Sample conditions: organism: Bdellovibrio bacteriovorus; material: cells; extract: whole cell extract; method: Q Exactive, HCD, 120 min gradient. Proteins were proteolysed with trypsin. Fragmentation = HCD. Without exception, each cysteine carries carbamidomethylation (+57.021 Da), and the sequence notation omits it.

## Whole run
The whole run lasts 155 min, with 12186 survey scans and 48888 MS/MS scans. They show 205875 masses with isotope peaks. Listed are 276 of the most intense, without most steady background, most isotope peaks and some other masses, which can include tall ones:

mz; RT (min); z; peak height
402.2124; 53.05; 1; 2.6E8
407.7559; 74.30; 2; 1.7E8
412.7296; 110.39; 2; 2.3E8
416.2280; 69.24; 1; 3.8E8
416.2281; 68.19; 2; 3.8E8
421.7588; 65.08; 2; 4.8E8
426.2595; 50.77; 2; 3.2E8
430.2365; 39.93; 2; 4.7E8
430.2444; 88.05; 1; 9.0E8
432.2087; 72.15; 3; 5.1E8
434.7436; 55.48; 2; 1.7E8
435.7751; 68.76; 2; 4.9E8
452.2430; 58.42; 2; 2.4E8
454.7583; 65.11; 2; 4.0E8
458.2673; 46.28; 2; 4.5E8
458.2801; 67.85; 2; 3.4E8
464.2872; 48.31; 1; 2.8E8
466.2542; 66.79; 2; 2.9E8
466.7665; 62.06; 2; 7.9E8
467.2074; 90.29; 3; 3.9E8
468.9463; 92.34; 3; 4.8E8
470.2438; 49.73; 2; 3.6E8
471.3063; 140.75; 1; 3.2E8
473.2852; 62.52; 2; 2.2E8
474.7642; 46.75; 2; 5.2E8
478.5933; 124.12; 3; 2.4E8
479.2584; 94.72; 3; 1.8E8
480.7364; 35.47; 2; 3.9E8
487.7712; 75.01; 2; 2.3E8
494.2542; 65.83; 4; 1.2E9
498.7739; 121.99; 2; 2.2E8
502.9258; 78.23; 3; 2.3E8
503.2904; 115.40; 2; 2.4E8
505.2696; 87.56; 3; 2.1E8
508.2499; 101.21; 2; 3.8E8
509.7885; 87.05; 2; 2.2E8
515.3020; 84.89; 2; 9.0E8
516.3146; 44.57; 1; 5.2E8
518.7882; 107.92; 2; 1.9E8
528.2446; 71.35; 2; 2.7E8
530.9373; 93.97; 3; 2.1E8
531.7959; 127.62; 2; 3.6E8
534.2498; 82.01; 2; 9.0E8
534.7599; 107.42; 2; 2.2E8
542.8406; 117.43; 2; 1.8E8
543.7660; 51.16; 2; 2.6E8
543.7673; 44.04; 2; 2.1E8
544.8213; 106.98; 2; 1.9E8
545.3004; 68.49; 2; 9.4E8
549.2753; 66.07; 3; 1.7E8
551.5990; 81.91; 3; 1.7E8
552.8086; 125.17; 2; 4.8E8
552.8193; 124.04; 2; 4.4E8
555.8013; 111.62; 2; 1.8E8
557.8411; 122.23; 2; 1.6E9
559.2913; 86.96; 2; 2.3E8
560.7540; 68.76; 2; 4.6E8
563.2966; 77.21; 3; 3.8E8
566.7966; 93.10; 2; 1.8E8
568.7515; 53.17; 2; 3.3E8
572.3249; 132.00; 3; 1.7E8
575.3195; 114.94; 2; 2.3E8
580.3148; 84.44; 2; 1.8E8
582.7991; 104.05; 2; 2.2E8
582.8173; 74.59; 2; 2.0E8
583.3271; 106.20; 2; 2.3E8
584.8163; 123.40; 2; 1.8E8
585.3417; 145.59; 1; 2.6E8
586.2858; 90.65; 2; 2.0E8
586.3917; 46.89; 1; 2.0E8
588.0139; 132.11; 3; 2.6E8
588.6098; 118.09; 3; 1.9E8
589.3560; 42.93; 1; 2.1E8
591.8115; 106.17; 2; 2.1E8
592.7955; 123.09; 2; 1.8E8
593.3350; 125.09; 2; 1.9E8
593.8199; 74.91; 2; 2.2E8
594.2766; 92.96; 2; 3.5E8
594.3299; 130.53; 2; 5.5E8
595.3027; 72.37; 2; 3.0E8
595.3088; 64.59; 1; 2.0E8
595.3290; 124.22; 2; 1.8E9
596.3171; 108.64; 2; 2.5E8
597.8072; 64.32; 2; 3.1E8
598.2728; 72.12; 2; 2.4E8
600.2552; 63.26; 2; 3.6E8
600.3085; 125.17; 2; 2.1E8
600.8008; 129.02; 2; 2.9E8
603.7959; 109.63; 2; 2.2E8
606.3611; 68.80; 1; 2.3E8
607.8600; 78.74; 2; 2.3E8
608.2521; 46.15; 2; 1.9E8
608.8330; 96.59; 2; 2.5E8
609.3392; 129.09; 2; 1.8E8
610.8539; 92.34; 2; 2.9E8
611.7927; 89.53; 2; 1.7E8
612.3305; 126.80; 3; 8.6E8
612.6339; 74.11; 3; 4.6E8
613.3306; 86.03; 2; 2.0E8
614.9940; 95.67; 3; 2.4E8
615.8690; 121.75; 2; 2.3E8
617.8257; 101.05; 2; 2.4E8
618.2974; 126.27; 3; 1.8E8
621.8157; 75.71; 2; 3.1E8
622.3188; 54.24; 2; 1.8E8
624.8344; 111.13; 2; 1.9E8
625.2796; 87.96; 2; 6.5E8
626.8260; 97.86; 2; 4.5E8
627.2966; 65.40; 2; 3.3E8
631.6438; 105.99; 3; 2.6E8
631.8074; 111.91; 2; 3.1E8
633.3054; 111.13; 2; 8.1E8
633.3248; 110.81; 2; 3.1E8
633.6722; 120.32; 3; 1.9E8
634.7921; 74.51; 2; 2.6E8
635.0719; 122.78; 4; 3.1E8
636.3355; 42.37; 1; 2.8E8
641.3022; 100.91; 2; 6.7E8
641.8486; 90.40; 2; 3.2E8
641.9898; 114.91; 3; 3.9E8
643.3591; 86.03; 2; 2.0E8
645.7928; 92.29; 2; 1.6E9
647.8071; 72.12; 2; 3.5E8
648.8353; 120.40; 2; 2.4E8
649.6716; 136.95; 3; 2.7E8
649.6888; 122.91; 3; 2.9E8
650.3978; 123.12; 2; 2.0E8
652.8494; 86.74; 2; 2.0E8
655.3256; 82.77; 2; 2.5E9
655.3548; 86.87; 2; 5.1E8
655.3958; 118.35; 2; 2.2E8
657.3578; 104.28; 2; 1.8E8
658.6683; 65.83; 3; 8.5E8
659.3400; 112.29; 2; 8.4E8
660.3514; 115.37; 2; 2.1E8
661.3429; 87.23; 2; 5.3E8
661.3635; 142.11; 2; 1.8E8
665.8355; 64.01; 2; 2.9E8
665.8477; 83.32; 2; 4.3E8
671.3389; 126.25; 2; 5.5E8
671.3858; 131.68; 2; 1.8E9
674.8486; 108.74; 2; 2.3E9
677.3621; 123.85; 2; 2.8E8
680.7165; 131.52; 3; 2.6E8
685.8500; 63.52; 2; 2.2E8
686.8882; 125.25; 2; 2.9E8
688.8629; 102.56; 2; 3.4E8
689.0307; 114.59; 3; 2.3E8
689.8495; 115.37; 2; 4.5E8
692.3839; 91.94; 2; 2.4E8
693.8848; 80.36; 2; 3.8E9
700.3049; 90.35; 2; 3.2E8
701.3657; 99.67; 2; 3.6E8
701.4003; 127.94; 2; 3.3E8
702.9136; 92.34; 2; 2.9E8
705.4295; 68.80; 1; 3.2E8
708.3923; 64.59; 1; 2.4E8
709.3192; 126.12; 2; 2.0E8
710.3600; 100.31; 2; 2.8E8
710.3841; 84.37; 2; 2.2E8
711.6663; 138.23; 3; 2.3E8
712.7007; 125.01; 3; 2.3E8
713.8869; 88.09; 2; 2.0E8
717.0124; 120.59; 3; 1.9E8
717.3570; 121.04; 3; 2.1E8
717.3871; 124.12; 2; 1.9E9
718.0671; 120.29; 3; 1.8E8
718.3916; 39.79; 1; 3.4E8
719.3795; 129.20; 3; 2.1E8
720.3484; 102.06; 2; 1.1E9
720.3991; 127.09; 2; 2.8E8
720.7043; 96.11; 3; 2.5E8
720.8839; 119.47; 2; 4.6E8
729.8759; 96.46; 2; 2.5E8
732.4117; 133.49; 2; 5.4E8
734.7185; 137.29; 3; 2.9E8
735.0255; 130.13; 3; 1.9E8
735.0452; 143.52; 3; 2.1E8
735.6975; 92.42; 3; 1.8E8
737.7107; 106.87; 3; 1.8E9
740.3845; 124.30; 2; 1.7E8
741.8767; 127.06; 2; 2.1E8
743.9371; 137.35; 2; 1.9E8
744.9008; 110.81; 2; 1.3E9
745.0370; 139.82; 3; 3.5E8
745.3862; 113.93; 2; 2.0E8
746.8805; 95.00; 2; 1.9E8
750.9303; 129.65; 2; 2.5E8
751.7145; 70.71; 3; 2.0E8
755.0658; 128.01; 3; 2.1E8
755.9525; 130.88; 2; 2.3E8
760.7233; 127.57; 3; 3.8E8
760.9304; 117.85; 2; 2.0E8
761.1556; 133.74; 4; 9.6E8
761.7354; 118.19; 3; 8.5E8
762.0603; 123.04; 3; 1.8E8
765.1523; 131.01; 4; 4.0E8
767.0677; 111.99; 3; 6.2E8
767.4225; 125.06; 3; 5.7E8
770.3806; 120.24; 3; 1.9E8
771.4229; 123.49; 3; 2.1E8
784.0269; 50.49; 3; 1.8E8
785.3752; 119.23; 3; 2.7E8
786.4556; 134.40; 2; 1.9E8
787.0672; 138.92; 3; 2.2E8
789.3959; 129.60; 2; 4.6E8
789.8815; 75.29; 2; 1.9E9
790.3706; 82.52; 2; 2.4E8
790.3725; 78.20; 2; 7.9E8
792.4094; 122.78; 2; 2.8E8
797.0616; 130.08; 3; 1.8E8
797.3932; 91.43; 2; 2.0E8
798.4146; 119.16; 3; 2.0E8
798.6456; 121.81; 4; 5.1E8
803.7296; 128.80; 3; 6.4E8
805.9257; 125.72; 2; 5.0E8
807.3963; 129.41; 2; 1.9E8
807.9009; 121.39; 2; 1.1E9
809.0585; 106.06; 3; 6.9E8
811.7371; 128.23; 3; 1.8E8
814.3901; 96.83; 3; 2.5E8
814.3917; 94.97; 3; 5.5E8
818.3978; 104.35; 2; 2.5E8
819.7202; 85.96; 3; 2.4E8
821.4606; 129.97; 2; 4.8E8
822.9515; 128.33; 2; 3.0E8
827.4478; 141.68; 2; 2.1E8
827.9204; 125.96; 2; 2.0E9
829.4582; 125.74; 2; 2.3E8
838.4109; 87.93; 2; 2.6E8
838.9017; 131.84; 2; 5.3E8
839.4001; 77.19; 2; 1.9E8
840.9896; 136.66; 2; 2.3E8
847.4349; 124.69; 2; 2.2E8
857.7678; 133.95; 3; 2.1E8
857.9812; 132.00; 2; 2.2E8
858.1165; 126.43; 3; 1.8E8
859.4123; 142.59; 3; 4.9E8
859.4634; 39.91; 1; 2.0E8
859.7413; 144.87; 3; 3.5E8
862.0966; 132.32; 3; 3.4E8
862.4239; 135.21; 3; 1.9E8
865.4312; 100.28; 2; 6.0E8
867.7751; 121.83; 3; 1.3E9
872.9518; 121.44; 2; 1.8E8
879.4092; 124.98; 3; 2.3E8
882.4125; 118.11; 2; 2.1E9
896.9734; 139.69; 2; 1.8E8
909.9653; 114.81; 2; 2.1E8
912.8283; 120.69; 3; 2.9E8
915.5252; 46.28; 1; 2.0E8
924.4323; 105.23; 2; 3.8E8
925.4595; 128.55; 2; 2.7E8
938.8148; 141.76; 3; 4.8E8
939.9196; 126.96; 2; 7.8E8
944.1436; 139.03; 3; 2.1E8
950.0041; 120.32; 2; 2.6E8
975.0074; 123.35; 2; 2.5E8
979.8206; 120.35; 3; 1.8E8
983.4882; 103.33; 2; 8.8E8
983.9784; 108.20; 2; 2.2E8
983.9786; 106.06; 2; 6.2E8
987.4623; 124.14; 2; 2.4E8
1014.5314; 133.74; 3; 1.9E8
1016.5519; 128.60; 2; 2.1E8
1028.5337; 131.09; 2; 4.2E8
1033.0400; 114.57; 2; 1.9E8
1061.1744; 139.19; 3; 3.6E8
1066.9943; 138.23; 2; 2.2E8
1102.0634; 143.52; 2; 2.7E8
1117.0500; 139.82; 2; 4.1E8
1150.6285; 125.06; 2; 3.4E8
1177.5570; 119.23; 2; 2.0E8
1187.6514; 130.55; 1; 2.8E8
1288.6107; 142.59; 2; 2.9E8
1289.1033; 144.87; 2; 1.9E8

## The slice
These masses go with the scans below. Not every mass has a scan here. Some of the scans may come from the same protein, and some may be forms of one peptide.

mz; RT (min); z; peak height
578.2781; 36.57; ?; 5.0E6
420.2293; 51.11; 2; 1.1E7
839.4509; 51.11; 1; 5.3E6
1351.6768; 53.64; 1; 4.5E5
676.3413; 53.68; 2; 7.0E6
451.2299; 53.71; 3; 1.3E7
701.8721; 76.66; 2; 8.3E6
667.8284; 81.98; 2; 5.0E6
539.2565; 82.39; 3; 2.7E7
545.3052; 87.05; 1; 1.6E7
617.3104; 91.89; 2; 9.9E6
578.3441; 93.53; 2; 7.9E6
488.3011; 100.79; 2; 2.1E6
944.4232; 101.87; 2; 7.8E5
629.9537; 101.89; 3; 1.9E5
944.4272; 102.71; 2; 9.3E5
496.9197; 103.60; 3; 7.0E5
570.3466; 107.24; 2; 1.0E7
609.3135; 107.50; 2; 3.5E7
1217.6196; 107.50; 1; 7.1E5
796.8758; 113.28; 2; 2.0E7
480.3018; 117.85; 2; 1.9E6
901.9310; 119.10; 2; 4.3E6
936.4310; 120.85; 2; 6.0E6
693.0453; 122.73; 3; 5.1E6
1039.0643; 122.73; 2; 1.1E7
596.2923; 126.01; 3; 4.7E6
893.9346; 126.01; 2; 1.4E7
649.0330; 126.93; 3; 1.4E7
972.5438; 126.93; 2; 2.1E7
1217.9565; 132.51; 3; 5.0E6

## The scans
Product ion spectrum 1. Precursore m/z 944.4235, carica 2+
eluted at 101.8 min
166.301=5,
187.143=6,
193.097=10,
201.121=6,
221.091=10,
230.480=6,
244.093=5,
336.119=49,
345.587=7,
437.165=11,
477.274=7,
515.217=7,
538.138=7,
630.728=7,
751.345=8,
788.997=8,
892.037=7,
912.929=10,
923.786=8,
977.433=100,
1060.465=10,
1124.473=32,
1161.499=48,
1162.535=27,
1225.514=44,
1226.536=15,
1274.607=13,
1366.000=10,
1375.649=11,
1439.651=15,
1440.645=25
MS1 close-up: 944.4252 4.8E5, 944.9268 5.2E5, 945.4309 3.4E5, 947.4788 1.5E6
Candidate: GYDITLTM(ox)PETMSQER [90%]
Ions assigned: 193.10 = a2; 221.09 = b2; 336.12 = b3; 751.35 = y6; 977.43 = y8; 1060.47 = y9-64; 1124.47 = y9; 1225.51 = y10; 1274.61 = y11-64; 1375.65 = y12-64; 1439.65 = y12; 1440.65 = y12 isotope

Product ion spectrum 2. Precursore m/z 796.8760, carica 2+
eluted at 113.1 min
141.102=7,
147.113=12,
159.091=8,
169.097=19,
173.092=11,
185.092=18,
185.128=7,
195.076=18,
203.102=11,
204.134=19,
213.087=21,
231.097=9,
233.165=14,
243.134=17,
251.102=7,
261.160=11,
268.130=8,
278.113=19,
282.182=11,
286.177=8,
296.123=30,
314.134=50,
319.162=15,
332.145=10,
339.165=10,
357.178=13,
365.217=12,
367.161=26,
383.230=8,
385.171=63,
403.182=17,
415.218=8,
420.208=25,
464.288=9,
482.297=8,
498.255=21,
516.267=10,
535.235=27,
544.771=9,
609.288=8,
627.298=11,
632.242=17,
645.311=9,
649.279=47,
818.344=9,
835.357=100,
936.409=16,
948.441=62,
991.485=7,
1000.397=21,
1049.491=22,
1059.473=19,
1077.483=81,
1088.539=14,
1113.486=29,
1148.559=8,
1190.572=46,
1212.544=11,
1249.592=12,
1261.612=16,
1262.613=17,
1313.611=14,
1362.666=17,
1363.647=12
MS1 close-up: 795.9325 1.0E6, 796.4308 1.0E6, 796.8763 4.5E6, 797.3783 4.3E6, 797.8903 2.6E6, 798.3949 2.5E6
Candidate: ETTALEIWNDTDGK [99%]
Ions assigned: 147.11 = y1; 159.09 = imm W; 173.09 = TA internal; 185.13 = AL internal; 203.10 = a2; 204.13 = y2; 213.09 = b2-18; 231.10 = b2; 243.13 = LE internal; 286.18 = TAL internal; 314.13 = b3-18; 319.16 = y3; 332.15 = b3; 385.17 = b4-18; 403.18 = b4; 415.22 = TALE internal; 420.21 = y4; 498.26 = b5-18; 516.27 = b5; 535.24 = y5; 627.30 = b6-18; 645.31 = b6; 649.28 = y6; 835.36 = y7; 948.44 = y8; 1059.47 = y9-18; 1077.48 = y9; 1190.57 = y10; 1261.61 = y11; 1262.61 = y11 isotope

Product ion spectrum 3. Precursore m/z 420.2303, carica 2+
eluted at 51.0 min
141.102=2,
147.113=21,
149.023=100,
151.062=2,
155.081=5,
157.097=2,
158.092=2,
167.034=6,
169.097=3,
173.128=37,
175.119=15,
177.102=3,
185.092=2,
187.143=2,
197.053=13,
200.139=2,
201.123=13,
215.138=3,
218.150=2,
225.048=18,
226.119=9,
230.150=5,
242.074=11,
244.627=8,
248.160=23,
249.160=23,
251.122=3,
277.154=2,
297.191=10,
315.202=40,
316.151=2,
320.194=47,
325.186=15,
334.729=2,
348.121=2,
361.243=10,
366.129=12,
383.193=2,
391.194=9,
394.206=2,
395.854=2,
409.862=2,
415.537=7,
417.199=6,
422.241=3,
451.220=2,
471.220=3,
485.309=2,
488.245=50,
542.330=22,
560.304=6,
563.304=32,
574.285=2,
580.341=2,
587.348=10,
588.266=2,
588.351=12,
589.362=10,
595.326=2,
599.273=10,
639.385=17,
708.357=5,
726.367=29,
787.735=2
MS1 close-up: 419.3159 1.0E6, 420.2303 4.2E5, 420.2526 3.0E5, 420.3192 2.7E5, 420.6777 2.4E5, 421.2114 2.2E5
Candidate: IYSDITK [98%]
Ions assigned: 147.11 = y1; 230.15 = y2-18; 248.16 = y2; 249.16 = a2; 277.15 = b2; 316.15 = SDI internal; 348.12 = YSD-18 internal; 361.24 = y3; 366.13 = YSD internal; 417.20 = SDIT internal; 563.30 = y5; 574.29 = b5-18; 708.36 = y6-18; 726.37 = y6

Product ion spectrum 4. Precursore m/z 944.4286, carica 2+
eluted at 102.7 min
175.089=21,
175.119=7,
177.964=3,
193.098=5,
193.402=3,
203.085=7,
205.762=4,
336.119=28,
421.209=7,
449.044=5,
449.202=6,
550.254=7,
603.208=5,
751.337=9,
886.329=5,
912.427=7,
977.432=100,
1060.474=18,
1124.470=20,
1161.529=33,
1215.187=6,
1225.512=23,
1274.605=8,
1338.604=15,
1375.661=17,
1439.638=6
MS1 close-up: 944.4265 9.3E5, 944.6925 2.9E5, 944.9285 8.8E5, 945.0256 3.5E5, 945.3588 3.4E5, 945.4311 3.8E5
The same precursor as scan 1. Shared peaks include scan 1's b3, y6, y8, y9, y10 and y12.
Candidate: GYDITLTM(ox)PETMSQER [99%]
Ions assigned: 175.12 = y1; 193.10 = a2; 203.09 = b2-18; 336.12 = b3; 421.21 = a4; 449.20 = b4; 550.25 = b5; 751.34 = y6; 912.43 = precursor-64^2; 977.43 = y8; 1060.47 = y9-64; 1124.47 = y9; 1225.51 = y10; 1274.61 = y11-64; 1338.60 = y11; 1439.64 = y12

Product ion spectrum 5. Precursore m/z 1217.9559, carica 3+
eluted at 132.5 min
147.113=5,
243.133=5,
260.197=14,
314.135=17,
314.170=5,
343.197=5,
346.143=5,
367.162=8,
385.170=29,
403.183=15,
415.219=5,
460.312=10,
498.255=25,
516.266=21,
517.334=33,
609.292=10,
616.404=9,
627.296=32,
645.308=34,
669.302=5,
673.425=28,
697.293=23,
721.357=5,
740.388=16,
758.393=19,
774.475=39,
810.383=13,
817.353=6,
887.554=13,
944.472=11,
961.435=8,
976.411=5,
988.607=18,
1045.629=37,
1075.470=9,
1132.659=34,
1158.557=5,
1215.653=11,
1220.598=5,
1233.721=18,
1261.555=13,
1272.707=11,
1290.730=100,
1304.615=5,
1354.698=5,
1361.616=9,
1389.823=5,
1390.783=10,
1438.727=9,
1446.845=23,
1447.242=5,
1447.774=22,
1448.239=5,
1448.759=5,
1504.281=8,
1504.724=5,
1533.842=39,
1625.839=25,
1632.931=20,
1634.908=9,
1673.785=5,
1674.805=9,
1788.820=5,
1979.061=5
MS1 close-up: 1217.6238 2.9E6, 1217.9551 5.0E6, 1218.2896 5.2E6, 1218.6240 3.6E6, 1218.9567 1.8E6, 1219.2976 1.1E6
Candidate: ETTALEIWNDTDGKVDMVVSGVGTSGTITGVGTVLK isolated at M+1 [98%]
Ions assigned: 147.11 = y1; 243.13 = LE internal; 260.20 = y2; 314.14 = b3-18; 314.17 = ALE internal; 343.20 = KVD internal; 346.14 = VDM internal; 385.17 = b4-18; 403.18 = b4; 415.22 = TALE internal; 460.31 = y4; 498.26 = b5-18; 516.27 = b5; 517.33 = y5; 616.40 = y6; 627.30 = b6-18; 645.31 = b6; 673.43 = y7; 740.39 = b7-18; 758.39 = b7; 774.48 = y8; 887.55 = y9; 944.47 = b8; 988.61 = y10; 1045.63 = y11; 1132.66 = y12; 1233.72 = y13; 1272.71 = y14-18; 1290.73 = y14; 1438.73 = y29-17^2; 1447.24 = y29^2; 1533.84 = y17; 1632.93 = y18; 1673.79 = b15; 1788.82 = b16

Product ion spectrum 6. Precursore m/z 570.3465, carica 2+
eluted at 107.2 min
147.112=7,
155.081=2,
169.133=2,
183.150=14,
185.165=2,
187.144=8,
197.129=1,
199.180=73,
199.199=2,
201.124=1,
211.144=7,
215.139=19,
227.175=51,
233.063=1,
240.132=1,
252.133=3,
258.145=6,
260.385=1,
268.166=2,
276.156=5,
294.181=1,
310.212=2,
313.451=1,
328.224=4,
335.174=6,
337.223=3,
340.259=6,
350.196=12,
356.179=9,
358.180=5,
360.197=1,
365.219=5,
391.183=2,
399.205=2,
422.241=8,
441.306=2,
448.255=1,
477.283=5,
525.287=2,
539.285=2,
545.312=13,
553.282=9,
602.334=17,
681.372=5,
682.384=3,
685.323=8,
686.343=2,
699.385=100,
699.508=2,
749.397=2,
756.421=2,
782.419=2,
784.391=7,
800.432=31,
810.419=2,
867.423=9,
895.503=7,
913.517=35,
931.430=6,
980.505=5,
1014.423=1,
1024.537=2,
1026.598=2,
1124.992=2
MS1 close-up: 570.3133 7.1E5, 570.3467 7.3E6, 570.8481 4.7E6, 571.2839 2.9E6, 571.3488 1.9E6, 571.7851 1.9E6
Candidate: IILTPGPLGMK [99%]
Ions assigned: 147.11 = y1; 155.08 = PG internal; 183.15 = PL-28 internal; 187.14 = LT-28 internal; 197.13 = LT-18 internal; 199.18 = a2; 211.14 = PL internal; 215.14 = LT internal; 227.18 = b2; 252.13 = PGP internal; 268.17 = GPL internal; 310.21 = ILT-18 internal; 328.22 = ILT internal; 335.17 = y3; 340.26 = b3; 350.20 = y7^2; 365.22 = PGPL internal; 399.21 = PLGM internal; 422.24 = PGPLG internal; 441.31 = b4; 448.26 = y4; 545.31 = y5; 553.28 = PGPLGM internal; 602.33 = y6; 699.39 = y7; 782.42 = y8-18; 800.43 = y8; 895.50 = y9-18; 913.52 = y9; 1026.60 = y10

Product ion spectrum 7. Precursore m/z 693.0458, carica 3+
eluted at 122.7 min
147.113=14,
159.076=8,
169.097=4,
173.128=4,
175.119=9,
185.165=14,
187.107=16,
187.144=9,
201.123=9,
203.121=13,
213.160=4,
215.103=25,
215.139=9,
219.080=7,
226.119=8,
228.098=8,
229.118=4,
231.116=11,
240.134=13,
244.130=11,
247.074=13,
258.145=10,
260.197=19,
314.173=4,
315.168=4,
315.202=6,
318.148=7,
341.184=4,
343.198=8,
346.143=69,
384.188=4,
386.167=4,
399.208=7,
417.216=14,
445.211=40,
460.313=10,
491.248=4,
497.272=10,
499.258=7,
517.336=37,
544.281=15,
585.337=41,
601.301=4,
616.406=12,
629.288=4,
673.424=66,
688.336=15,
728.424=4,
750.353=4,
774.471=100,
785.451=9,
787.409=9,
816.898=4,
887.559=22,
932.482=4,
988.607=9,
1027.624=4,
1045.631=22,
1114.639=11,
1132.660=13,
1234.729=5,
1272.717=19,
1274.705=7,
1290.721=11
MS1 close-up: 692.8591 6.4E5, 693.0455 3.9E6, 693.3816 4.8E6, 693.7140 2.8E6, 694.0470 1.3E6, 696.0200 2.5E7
Candidate: VDMVVSGVGTSGTITGVGTVLK [99%]
Ions assigned: 147.11 = y1; 159.08 = GT internal; 173.13 = TV-28 internal; 185.17 = VL-28 internal; 187.11 = a2; 187.14 = TI-28 internal; 201.12 = TV internal; 203.12 = MV-28 internal; 213.16 = VL internal; 215.10 = b2; 215.14 = TI internal; 219.08 = DM-28 internal; 226.12 = VSG-18 internal; 231.12 = MV internal; 240.13 = VGT-18 internal; 244.13 = VSG internal; 247.07 = DM internal; 258.15 = VGT internal; 260.20 = y2; 315.17 = GVGT internal; 318.15 = a3; 343.20 = VVSG internal; 346.14 = b3; 417.22 = a4; 445.21 = b4; 460.31 = y4; 517.34 = y5; 544.28 = b5; 616.41 = y6; 673.42 = y7; 688.34 = b7; 774.47 = y8; 787.41 = b8; 887.56 = y9; 988.61 = y10; 1027.62 = y11-18; 1045.63 = y11; 1114.64 = y12-18; 1132.66 = y12; 1272.72 = y14-18; 1290.72 = y14

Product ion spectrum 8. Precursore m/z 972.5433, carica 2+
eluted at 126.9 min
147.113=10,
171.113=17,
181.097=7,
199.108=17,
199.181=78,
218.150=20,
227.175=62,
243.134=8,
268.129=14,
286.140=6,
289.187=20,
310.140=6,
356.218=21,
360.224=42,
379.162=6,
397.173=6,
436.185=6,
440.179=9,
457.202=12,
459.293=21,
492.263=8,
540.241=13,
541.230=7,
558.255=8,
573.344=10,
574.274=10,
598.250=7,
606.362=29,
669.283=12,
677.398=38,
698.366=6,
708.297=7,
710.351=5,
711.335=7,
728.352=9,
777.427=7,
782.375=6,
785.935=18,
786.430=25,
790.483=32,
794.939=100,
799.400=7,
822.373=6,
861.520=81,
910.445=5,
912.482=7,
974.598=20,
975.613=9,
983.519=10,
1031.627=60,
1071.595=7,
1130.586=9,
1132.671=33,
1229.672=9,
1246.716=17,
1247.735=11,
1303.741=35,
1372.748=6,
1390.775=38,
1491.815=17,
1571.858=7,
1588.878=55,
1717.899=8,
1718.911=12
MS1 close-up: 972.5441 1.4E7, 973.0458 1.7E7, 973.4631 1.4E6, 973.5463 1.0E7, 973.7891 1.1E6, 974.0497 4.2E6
Candidate: IIEPTSGNTGIALAFVAAAK [70%]; else ILEPTSGNTGIALAFVAAAK [25%]
Mass alone cannot separate the I and L versions.
Ions assigned, assuming the first: 147.11 = y1; 171.11 = GI internal; 181.10 = PT-18 internal; 199.11 = PT internal; 199.18 = a2; 218.15 = y2; 227.18 = b2; 243.13 = IE internal; 268.13 = PTS-18 internal; 286.14 = PTS internal; 289.19 = y3; 356.22 = b3; 360.22 = y4; 457.20 = PTSGN internal; 459.29 = y5; 558.26 = PTSGNT internal; 606.36 = y6; 677.40 = y7; 698.37 = b7; 785.94 = y17-18^2; 786.43 = y17-17^2; 790.48 = y8; 794.94 = y17^2; 861.52 = y9; 974.60 = y10; 1031.63 = y11; 1132.67 = y12; 1246.72 = y13; 1303.74 = y14; 1372.75 = y15-18; 1390.78 = y15; 1491.82 = y16; 1588.88 = y17; 1717.90 = y18; 1718.91 = y18 isotope

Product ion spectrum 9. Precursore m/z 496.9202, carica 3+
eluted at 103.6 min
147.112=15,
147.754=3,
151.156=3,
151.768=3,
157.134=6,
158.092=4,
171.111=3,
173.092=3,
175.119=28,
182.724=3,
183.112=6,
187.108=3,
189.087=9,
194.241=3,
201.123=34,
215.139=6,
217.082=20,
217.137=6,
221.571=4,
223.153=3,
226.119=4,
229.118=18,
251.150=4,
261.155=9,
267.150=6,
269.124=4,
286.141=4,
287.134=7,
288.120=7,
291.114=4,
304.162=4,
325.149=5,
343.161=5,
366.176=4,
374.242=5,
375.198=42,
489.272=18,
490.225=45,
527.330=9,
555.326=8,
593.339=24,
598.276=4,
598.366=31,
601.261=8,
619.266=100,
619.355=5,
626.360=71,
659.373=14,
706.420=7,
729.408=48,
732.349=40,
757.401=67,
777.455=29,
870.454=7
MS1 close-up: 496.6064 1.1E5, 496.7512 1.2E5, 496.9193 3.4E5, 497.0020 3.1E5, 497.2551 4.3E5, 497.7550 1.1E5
Candidate: DRIGLAMIEDAER [99%]
Ions assigned: 158.09 = y1-17; 171.11 = IG internal; 175.12 = y1; 287.13 = y2-17; 304.16 = y2; 375.20 = y3; 490.23 = y4; 527.33 = a5; 555.33 = b5; 598.37 = a6; 601.26 = y5-18; 619.27 = y5; 626.36 = b6; 729.41 = a7; 732.35 = y6; 757.40 = b7

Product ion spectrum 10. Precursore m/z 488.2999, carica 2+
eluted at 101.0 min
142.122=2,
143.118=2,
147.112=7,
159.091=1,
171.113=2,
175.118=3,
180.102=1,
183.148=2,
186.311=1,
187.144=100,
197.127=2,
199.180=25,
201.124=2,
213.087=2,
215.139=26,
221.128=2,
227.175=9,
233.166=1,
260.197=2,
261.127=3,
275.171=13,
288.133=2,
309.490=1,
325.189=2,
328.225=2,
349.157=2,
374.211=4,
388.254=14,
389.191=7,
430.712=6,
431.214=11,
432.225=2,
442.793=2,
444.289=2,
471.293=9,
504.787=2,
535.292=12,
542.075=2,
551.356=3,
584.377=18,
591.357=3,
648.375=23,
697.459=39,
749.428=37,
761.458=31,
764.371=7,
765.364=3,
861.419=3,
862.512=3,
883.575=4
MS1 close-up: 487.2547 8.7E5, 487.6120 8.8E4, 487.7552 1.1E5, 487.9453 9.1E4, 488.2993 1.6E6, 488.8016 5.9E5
Candidate: TLLLM(ox)LGAK [99%]
Ions assigned: 143.12 = LG-28 internal; 147.11 = y1; 171.11 = LG internal; 187.14 = a2; 197.13 = b2-18; 199.18 = LL-28 internal; 201.12 = y2-17; 215.14 = b2; 227.18 = LL internal; 261.13 = LM(ox) internal; 275.17 = y3; 328.23 = b3; 374.21 = LLM(ox) internal; 388.25 = y4; 471.29 = y5-64; 535.29 = y5; 584.38 = y6-64; 648.38 = y6; 697.46 = y7-64; 761.46 = y7

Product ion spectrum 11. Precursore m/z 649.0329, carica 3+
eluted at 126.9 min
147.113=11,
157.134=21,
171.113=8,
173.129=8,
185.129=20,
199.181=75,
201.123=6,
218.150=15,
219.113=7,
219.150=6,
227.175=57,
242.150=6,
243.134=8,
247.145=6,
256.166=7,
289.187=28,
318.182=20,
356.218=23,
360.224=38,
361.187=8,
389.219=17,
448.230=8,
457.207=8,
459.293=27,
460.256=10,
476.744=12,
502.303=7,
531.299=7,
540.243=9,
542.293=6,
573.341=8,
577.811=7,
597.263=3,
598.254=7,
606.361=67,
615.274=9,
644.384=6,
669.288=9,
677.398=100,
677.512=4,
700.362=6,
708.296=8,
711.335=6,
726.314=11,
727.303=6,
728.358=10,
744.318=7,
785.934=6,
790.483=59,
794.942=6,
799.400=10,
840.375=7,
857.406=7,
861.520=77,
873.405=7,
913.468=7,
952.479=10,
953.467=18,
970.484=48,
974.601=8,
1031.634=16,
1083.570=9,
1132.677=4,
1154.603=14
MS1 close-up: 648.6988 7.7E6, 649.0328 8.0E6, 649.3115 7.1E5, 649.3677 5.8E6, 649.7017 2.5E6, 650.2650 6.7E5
Candidate: IIEPTSGNTGIALAFVAAAK isolated at M+1 [90%]; else ILEPTSGNTGIALAFVAAAK isolated at M+1 [5%]
Mass alone cannot separate the I and L versions.
Ions assigned, assuming the first: 147.11 = y1; 157.13 = IA-28 internal; 171.11 = GI internal; 185.13 = IA internal; 199.18 = a2; 201.12 = y2-17; 218.15 = y2; 219.11 = AF internal; 219.15 = FV-28 internal; 227.18 = b2; 242.15 = GIA internal; 243.13 = IE internal; 247.15 = FV internal; 256.17 = ALA internal; 289.19 = y3; 318.18 = AFV internal; 356.22 = b3; 360.22 = y4; 389.22 = AFVA internal; 457.21 = PTSGN internal; 459.29 = y5; 606.36 = y6; 677.40 = y7; 785.93 = y17-18^2; 790.48 = y8; 794.94 = y17^2; 861.52 = y9; 913.47 = b9; 952.48 = b10-18; 970.48 = b10; 974.60 = y10; 1031.63 = y11; 1083.57 = b11; 1132.68 = y12; 1154.60 = b12

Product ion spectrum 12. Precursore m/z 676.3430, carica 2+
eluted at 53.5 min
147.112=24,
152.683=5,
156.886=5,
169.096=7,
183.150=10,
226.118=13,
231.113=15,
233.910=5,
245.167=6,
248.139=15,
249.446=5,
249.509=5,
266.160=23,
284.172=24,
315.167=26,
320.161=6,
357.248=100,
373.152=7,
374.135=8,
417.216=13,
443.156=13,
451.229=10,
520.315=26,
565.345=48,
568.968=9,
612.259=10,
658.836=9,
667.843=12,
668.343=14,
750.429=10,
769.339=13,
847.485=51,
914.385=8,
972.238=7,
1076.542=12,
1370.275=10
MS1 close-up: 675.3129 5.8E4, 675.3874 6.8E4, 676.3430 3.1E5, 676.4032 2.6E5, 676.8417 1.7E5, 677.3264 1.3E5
Candidate: QFDNPANPAIHK [99%]
Ions assigned: 147.11 = y1; 248.14 = a2; 266.16 = y2-18; 284.17 = y2; 373.15 = b3-18; 374.14 = b3-17; 451.23 = PANPA internal; 565.35 = y5; 750.43 = y7; 769.34 = b7-18; 847.49 = y8; 1076.54 = y10

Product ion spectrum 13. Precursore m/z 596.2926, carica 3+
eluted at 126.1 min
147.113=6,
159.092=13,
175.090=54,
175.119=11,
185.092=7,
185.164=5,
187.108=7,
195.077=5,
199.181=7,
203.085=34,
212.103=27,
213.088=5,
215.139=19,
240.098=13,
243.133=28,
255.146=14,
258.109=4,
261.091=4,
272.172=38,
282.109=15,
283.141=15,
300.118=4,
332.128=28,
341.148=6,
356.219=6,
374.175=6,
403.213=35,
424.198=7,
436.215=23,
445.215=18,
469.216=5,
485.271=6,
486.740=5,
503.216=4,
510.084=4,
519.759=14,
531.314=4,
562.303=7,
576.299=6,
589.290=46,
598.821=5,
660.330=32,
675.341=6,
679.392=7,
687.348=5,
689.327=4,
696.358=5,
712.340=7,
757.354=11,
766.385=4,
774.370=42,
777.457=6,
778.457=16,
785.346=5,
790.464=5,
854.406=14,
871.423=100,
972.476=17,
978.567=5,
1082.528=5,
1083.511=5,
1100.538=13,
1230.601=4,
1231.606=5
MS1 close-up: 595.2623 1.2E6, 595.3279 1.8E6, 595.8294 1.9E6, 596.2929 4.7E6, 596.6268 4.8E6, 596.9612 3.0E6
Candidate: AMELLEQTPNAWMPR [99%]
Ions assigned: 159.09 = imm W; 175.09 = a2; 175.12 = y1; 203.09 = b2; 212.10 = PN internal; 215.14 = EL-28 internal; 240.10 = EQ-18 internal; 243.13 = EL internal; 255.15 = y2-17; 258.11 = EQ internal; 261.09 = ME internal; 272.17 = y2; 283.14 = PNA internal; 332.13 = b3; 356.22 = ELL internal; 374.18 = MEL internal; 403.21 = y3; 436.22 = y7^2; 445.22 = b4; 486.74 = y8^2; 589.29 = y4; 660.33 = y5; 687.35 = b6; 757.35 = y6-17; 774.37 = y6; 854.41 = y7-17; 871.42 = y7; 972.48 = y8; 1082.53 = y9-18; 1083.51 = y9-17; 1100.54 = y9

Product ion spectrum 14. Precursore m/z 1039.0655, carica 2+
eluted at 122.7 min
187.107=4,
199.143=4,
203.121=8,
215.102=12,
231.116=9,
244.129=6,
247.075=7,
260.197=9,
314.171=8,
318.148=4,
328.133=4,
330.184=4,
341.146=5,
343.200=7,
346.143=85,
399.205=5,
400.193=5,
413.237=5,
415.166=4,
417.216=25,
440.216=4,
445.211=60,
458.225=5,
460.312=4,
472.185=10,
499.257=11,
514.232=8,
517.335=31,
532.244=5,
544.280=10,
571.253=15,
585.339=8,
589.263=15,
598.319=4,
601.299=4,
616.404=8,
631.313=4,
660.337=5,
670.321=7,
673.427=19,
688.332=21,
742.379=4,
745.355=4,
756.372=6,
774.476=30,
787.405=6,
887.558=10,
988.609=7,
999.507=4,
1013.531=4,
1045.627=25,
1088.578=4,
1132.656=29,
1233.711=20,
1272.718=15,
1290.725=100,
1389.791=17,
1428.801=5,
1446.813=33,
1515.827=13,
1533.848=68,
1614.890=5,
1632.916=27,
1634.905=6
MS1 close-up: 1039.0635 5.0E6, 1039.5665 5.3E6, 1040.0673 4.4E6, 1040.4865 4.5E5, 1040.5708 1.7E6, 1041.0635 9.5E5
Same neutral mass as scan 7, in a different charge state and at about the same time. Recurring here: scan 7's y6, y7, y8, y9, y10, y11, y12 and y14.
Candidate: VDMVVSGVGTSGTITGVGTVLK [99%]
Ions assigned: 187.11 = a2; 199.14 = VV internal; 203.12 = MV-28 internal; 215.10 = b2; 231.12 = MV internal; 244.13 = VSG internal; 247.08 = DM internal; 260.20 = y2; 318.15 = a3; 328.13 = b3-18; 330.18 = MVV internal; 343.20 = VVSG internal; 346.14 = b3; 417.22 = a4; 445.21 = b4; 460.31 = y4; 517.34 = y5; 544.28 = b5; 616.40 = y6; 631.31 = b6; 660.34 = a7; 670.32 = b7-18; 673.43 = y7; 688.33 = b7; 774.48 = y8; 787.41 = b8; 887.56 = y9; 988.61 = y10; 1045.63 = y11; 1132.66 = y12; 1233.71 = y13; 1272.72 = y14-18; 1290.73 = y14; 1389.79 = y15; 1428.80 = y16-18; 1446.81 = y16; 1515.83 = y17-18; 1533.85 = y17; 1614.89 = y18-18; 1632.92 = y18

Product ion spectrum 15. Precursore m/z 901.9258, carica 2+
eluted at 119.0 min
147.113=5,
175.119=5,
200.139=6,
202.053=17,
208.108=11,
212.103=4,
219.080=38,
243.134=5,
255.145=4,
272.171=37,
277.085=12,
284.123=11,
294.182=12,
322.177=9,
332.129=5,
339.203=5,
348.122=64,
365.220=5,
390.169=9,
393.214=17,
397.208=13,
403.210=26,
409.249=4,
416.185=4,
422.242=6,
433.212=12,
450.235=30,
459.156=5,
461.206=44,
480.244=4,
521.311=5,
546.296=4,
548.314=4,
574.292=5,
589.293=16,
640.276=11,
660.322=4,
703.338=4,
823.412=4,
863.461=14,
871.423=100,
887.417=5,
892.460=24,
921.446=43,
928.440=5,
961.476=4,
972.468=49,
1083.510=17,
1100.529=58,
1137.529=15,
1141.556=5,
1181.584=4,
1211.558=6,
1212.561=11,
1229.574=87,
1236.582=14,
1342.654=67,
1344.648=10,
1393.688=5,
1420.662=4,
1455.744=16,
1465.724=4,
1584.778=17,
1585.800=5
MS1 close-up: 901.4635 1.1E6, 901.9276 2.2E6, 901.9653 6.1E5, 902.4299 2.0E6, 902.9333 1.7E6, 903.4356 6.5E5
Against scan 13, the neutral mass is about 15.98 Da heavier. Recurring here: that scan's y1, y2, y3, y4, y5, y7, y8 and y9. Shifted by that mass: that scan's b4 to 461.21, b6 to 703.34.
Candidate: AM(ox)ELLEQTPNAWMPR [90%]
Ions assigned: 175.12 = y1; 212.10 = PN internal; 219.08 = b2; 243.13 = EL internal; 255.15 = y2-17; 272.17 = y2; 277.09 = M(ox)E internal; 284.12 = b3-64; 348.12 = b3; 390.17 = M(ox)EL internal; 397.21 = b4-64; 403.21 = y3; 433.21 = a4; 461.21 = b4; 546.30 = a5; 574.29 = b5; 589.29 = y4; 660.32 = y5; 703.34 = b6; 871.42 = y7; 972.47 = y8; 1083.51 = y9-17; 1100.53 = y9; 1211.56 = y10-18; 1229.57 = y10; 1342.65 = y11; 1455.74 = y12; 1584.78 = y13

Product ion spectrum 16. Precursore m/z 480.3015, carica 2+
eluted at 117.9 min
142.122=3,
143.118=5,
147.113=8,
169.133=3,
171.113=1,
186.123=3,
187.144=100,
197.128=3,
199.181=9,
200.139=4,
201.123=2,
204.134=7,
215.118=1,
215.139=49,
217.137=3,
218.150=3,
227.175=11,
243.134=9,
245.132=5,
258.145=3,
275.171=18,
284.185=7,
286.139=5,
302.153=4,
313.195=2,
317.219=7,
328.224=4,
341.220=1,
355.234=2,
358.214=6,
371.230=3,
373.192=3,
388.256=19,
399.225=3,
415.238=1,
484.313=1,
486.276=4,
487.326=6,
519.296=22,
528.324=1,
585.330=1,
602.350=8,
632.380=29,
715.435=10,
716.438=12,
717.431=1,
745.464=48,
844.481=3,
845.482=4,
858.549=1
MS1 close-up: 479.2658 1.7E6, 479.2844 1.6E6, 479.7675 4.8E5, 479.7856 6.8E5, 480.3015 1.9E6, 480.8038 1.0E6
Relative to scan 10, this peptide measures about 16.00 Da lighter. Shared peaks include that scan's b2, b3, y1, y3 and y4. Shifted by that mass: scan 10's y5 to 519.30, y6 to 632.38, y7 to 745.46.
Candidate: TLLLMLGAK [99%]
Ions assigned: 143.12 = LG-28 internal; 147.11 = y1; 171.11 = LG internal; 187.14 = a2; 197.13 = b2-18; 199.18 = LL-28 internal; 200.14 = y2-18; 201.12 = y2-17; 215.14 = b2; 217.14 = LM-28 internal; 218.15 = y2; 227.18 = LL internal; 245.13 = LM internal; 258.15 = y3-17; 275.17 = y3; 302.15 = MLG internal; 328.22 = b3; 358.21 = LLM internal; 371.23 = y4-17; 373.19 = MLGA internal; 388.26 = y4; 415.24 = LMLG internal; 519.30 = y5; 632.38 = y6; 745.46 = y7; 858.55 = y8
Probable co-eluting peptide: LELDGILGK, charge 2, m/z 479.28; its peaks: 204.13 = y2; 243.13 = b2; 317.22 = y3; 487.33 = y5; 602.35 = y6; 715.44 = y7; 844.48 = y8

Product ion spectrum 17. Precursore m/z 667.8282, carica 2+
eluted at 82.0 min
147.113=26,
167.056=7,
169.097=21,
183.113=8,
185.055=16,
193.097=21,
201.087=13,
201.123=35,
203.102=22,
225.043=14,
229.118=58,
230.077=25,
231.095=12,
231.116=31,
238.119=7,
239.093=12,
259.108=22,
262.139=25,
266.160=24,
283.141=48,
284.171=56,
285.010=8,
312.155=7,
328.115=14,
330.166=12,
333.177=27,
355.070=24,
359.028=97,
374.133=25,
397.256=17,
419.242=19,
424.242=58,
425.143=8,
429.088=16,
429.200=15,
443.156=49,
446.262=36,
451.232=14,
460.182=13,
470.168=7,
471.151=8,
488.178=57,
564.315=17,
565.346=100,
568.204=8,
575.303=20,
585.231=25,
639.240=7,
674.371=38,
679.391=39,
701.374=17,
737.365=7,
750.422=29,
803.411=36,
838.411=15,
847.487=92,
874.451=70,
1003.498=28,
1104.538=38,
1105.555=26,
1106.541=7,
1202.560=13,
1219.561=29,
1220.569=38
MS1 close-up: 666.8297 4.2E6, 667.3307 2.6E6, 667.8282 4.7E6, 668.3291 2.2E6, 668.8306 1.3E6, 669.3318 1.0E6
Compared with scan 12, this peptide measures about 17.03 Da lighter. The peaks in common include scan 12's y1, y2, y5, y7 and y8.
Candidate: (pyro)-QFDNPANPAIHK [99%]
Ions assigned: 147.11 = y1; 231.12 = a2; 259.11 = b2; 266.16 = y2-18; 283.14 = NPA internal; 284.17 = y2; 374.13 = b3; 397.26 = y3; 419.24 = PAIH internal; 424.24 = y8^2; 451.23 = PANPA internal; 460.18 = a4; 470.17 = b4-18; 471.15 = b4-17; 488.18 = b4; 564.32 = PANPAI internal; 565.35 = y5; 568.20 = b5-17; 585.23 = b5; 639.24 = b6-17; 679.39 = y6; 750.42 = y7; 847.49 = y8

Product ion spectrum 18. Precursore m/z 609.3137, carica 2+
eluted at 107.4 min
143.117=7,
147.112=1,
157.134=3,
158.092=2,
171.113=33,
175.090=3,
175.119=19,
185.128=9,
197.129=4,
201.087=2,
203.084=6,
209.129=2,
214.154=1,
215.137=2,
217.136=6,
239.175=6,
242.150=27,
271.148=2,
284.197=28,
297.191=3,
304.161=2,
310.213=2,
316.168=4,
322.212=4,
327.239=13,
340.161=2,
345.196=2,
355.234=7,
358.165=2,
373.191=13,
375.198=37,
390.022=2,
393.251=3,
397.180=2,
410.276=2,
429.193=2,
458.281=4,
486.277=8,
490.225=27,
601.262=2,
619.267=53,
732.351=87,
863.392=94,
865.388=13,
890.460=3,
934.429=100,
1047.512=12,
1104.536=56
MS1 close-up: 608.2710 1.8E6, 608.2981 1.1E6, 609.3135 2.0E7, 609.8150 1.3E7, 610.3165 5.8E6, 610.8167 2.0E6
Relative to scan 9, the neutral mass is about 271.13 Da lighter. Recurring here: that scan's y1, y2, y3, y4, y5 and y6. Moved by the same mass: scan 9's b5 to 284.20 (b3 here), b6 to 355.23 (b4 here), b7 to 486.28 (b5 here).
Candidate: IGLAMIEDAER [99%]
Ions assigned: 143.12 = a2; 157.13 = LA-28 internal; 158.09 = y1-17; 171.11 = b2; 175.09 = AM-28 internal; 175.12 = y1; 185.13 = LA internal; 201.09 = AE internal; 203.08 = AM internal; 242.15 = GLA internal; 284.20 = b3; 304.16 = y2; 316.17 = LAM internal; 327.24 = a4; 355.23 = b4; 373.19 = GLAM internal; 375.20 = y3; 458.28 = a5; 486.28 = b5; 490.23 = y4; 601.26 = y5-18; 619.27 = y5; 732.35 = y6; 863.39 = y7; 934.43 = y8; 1047.51 = y9; 1104.54 = y10

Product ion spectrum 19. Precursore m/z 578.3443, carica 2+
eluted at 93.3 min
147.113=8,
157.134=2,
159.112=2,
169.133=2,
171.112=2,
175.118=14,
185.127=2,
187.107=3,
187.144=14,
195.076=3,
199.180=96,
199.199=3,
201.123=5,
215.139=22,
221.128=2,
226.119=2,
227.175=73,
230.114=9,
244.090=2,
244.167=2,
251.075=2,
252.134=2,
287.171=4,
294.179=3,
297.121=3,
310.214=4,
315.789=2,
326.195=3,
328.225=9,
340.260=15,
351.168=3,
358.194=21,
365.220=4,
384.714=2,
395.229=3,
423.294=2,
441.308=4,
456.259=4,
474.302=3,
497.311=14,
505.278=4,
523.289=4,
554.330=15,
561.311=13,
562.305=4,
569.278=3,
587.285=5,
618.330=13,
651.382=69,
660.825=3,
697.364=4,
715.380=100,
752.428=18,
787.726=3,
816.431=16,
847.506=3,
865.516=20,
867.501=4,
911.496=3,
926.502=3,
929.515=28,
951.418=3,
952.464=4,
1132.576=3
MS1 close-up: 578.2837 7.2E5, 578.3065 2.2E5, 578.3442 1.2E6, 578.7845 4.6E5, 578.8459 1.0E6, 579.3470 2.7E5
Relative to scan 6, this peptide measures about 16.00 Da heavier. Shared peaks include that scan's b2, b3, b4 and y1. Moved by the same mass, divided by the ion's charge: that scan's y3 to 351.17, y5 to 561.31, y6 to 618.33, y7 to 715.38, y7^2 to 358.19.
Candidate: IILTPGPLGM(ox)K [99%]
Ions assigned: 147.11 = y1; 171.11 = LG internal; 187.14 = LT-28 internal; 199.18 = a2; 215.14 = LT internal; 227.18 = b2; 252.13 = PGP internal; 287.17 = y3-64; 310.21 = ILT-18 internal; 326.20 = y7-64^2; 328.23 = ILT internal; 340.26 = b3; 351.17 = y3; 358.19 = y7^2; 365.22 = PGPL internal; 423.29 = b4-18; 441.31 = b4; 456.26 = y9-18^2; 497.31 = y5-64; 554.33 = y6-64; 561.31 = y5; 569.28 = PGPLGM(ox) internal; 618.33 = y6; 651.38 = y7-64; 715.38 = y7; 752.43 = y8-64; 816.43 = y8; 865.52 = y9-64; 911.50 = y9-18; 929.52 = y9

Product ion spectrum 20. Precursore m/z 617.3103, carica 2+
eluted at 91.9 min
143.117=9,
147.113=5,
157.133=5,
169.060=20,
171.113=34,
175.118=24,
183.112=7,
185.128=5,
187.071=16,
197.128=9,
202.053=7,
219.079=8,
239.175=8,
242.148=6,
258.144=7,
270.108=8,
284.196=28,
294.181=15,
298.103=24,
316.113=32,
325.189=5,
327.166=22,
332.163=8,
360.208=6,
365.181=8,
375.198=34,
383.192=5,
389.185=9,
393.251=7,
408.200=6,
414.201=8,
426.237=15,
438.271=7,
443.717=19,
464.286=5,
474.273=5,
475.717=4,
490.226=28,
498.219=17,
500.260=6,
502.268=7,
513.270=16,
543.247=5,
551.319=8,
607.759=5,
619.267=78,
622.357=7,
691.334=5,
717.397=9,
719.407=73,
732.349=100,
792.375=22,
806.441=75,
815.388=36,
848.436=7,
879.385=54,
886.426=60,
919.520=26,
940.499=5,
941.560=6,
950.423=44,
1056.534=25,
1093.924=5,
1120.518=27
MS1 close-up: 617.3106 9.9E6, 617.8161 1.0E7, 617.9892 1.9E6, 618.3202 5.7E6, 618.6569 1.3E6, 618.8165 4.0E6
Against scan 18, the neutral mass is about 15.99 Da heavier. The peaks in common include scan 18's b2, b3, y1, y3, y4, y5 and y6. Shifted by that mass: scan 18's b5 to 502.27, y7 to 879.39, y8 to 950.42, y10 to 1120.52.
Candidate: IGLAM(ox)IEDAER [99%]
Ions assigned: 143.12 = a2; 171.11 = b2; 175.12 = y1; 242.15 = GLA internal; 284.20 = b3; 298.10 = EDA-18 internal; 316.11 = EDA internal; 332.16 = LAM(ox) internal; 375.20 = y3; 389.19 = GLAM(ox) internal; 438.27 = b5-64; 443.72 = y8-64^2; 474.27 = a5; 475.72 = y8^2; 490.23 = y4; 502.27 = b5; 619.27 = y5; 732.35 = y6; 815.39 = y7-64; 879.39 = y7; 886.43 = y8-64; 950.42 = y8; 1056.53 = y10-64; 1120.52 = y10

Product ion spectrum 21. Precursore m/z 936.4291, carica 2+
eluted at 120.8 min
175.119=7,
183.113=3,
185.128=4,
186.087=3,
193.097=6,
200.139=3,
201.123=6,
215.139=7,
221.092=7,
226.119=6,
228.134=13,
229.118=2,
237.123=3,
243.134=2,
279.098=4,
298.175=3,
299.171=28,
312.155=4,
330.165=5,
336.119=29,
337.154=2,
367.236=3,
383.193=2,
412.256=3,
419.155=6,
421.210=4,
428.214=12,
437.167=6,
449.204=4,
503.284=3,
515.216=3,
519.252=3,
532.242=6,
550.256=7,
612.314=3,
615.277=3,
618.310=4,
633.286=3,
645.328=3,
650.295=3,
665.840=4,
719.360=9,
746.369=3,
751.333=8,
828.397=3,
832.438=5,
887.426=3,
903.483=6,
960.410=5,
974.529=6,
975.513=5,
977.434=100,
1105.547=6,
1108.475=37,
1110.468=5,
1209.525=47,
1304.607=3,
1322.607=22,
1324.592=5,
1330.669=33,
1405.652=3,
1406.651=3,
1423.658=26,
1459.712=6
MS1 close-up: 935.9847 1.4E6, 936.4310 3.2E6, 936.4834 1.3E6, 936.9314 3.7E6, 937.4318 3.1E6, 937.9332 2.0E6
Against scan 1, this peptide measures about 15.99 Da lighter. Shared peaks include that scan's b2, b3, y6 and y8. Shifted by that mass: scan 1's y9 to 1108.48, y10 to 1209.53, y12 to 1423.66.
Candidate: GYDITLTMPETMSQER [99%]
Ions assigned: 175.12 = y1; 193.10 = a2; 201.12 = DI-28 internal; 215.14 = IT internal; 221.09 = b2; 229.12 = DI internal; 279.10 = YD internal; 312.16 = DIT-18 internal; 330.17 = DIT internal; 336.12 = b3; 421.21 = a4; 449.20 = b4; 519.25 = y4; 532.24 = b5-18; 550.26 = b5; 645.33 = b6-18; 650.30 = y5; 746.37 = b7-18; 751.33 = y6; 960.41 = y8-17; 977.43 = y8; 1108.48 = y9; 1209.53 = y10; 1304.61 = y11-18; 1322.61 = y11; 1405.65 = y12-18; 1406.65 = y12-18 isotope; 1423.66 = y12
Probable co-eluting peptide: INALEPQMAALTDDQLK, charge 2, m/z 935.98; its peaks: 228.13 = b2; 299.17 = b3; 412.26 = b4; 503.28 = y4; 618.31 = y5; 719.36 = y6; 832.44 = y7; 903.48 = y8; 1330.67 = y12; 1459.71 = y13

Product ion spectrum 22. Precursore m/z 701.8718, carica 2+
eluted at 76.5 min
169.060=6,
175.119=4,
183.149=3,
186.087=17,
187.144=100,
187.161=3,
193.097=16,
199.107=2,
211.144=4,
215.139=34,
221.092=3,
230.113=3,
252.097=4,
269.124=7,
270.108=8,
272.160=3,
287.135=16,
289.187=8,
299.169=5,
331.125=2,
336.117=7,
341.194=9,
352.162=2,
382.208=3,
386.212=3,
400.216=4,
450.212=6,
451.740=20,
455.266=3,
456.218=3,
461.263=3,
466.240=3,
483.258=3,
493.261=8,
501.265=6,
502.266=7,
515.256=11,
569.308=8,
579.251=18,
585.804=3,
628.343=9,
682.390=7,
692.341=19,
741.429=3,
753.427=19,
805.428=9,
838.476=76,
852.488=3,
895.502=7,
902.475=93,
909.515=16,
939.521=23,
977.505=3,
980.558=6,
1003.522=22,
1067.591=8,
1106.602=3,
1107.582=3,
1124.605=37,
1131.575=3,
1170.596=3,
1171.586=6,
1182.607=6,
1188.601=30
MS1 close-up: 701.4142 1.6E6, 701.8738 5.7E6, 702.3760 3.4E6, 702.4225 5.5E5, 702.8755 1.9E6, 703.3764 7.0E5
Candidate: TIGQTPLIEM(ox)QR [99%]
Ions assigned: 175.12 = y1; 183.15 = PL-28 internal; 186.09 = GQ internal; 187.14 = a2; 199.11 = TP internal; 211.14 = PL internal; 215.14 = b2; 230.11 = QT internal; 269.12 = GQT-18 internal; 272.16 = b3; 287.14 = GQT internal; 299.17 = IGQ internal; 382.21 = b4-18; 386.21 = y3-64; 400.22 = b4; 450.21 = y3; 451.74 = y7^2; 483.26 = b5-18; 493.26 = y8-18^2; 501.27 = b5; 502.27 = y8^2; 515.26 = y4-64; 579.25 = y4; 585.80 = y10-18^2; 628.34 = y5-64; 692.34 = y5; 741.43 = y6-64; 805.43 = y6; 838.48 = y7-64; 902.48 = y7; 939.52 = y8-64; 1003.52 = y8; 1124.61 = y10-64; 1131.58 = y9; 1170.60 = y10-18; 1171.59 = y10-17; 1188.60 = y10

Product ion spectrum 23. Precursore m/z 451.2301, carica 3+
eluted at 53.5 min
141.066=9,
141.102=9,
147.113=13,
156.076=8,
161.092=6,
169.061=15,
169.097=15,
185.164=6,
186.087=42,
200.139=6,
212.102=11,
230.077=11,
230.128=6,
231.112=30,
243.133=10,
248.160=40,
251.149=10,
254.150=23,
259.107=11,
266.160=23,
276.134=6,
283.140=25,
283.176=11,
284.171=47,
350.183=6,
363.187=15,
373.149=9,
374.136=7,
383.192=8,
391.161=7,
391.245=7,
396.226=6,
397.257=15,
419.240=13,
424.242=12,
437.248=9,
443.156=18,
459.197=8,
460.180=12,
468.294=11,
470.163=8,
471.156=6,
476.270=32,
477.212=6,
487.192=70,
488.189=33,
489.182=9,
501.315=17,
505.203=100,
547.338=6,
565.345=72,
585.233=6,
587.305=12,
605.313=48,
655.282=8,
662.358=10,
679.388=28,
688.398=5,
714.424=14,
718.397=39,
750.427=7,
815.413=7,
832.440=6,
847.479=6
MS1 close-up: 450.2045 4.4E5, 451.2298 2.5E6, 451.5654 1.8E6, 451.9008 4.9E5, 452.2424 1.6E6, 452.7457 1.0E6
The same neutral mass as scan 12, in a different charge state and at about the same time. The peaks in common include that scan's y1, y2, y5, y7 and y8.
Candidate: QFDNPANPAIHK [99%]
Ions assigned: 141.10 = PA-28 internal; 147.11 = y1; 169.10 = PA internal; 186.09 = AN internal; 212.10 = NP internal; 230.08 = DN internal; 251.15 = IH internal; 259.11 = b2-17; 266.16 = y2-18; 276.13 = b2; 283.14 = NPA internal; 283.18 = y5^2; 284.17 = y2; 373.15 = b3-18; 374.14 = b3-17; 391.16 = b3; 396.23 = NPAI internal; 397.26 = y3; 419.24 = PAIH internal; 424.24 = y8^2; 468.29 = y4; 477.21 = a4; 487.19 = b4-18; 505.20 = b4; 565.35 = y5; 585.23 = b5-17; 655.28 = b6-18; 662.36 = y6-17; 679.39 = y6; 750.43 = y7; 847.48 = y8

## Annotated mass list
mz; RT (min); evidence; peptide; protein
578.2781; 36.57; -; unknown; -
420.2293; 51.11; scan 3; IYSDITK; cysteine synthase (Q6MMC6)
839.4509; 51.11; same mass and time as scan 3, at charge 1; IYSDITK; cysteine synthase (Q6MMC6)
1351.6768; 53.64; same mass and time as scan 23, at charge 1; QFDNPANPAIHK; cysteine synthase (Q6MMC6)
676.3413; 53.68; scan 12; QFDNPANPAIHK; cysteine synthase (Q6MMC6)
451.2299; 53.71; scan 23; QFDNPANPAIHK; cysteine synthase (Q6MMC6)
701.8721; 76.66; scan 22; TIGQTPLIEM(ox)QR; cysteine synthase (Q6MMC6)
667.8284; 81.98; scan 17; (pyro)-QFDNPANPAIHK; cysteine synthase (Q6MMC6)
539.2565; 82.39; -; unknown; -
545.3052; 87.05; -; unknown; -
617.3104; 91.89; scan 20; IGLAM(ox)IEDAER; cysteine synthase (Q6MMC6)
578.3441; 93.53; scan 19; IILTPGPLGM(ox)K; cysteine synthase (Q6MMC6)
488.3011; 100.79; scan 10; TLLLM(ox)LGAK; cysteine synthase (Q6MMC6)
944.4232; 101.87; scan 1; GYDITLTM(ox)PETMSQER; cysteine synthase (Q6MMC6)
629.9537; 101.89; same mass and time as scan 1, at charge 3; GYDITLTM(ox)PETMSQER; cysteine synthase (Q6MMC6)
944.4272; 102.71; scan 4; GYDITLTM(ox)PETMSQER; cysteine synthase (Q6MMC6)
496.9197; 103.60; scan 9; DRIGLAMIEDAER; cysteine synthase (Q6MMC6)
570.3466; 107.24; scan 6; IILTPGPLGMK; cysteine synthase (Q6MMC6)
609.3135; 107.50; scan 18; IGLAMIEDAER; cysteine synthase (Q6MMC6)
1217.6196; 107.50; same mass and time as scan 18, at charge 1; IGLAMIEDAER; cysteine synthase (Q6MMC6)
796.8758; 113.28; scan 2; ETTALEIWNDTDGK; cysteine synthase (Q6MMC6)
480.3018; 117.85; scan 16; TLLLMLGAK; cysteine synthase (Q6MMC6)
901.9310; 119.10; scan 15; AM(ox)ELLEQTPNAWMPR; cysteine synthase (Q6MMC6)
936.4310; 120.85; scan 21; GYDITLTMPETMSQER; cysteine synthase (Q6MMC6)
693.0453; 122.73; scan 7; VDMVVSGVGTSGTITGVGTVLK; cysteine synthase (Q6MMC6)
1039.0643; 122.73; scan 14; VDMVVSGVGTSGTITGVGTVLK; cysteine synthase (Q6MMC6)
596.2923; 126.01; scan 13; AMELLEQTPNAWMPR; cysteine synthase (Q6MMC6)
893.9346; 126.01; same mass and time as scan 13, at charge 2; AMELLEQTPNAWMPR; cysteine synthase (Q6MMC6)
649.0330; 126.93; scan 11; IIEPTSGNTGIALAFVAAAK isolated at M+1; cysteine synthase (Q6MMC6)
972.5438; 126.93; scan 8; IIEPTSGNTGIALAFVAAAK (I or L uncertain); cysteine synthase (Q6MMC6)
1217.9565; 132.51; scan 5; ETTALEIWNDTDGKVDMVVSGVGTSGTITGVGTVLK isolated at M+1; cysteine synthase (Q6MMC6)

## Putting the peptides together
- Scans 1, 2, 3, 4, 5, 6, 7, 8, 9, 10, 11, 12, 13, 14, 15, 16, 17, 18, 19, 20, 21, 22 and 23: 13 peptides of cysteine synthase (Bd1710, Q6MMC6). These scans cover residues 3-21, 45-57, 67-102, 104-123 and 129-191 of its 329 residues.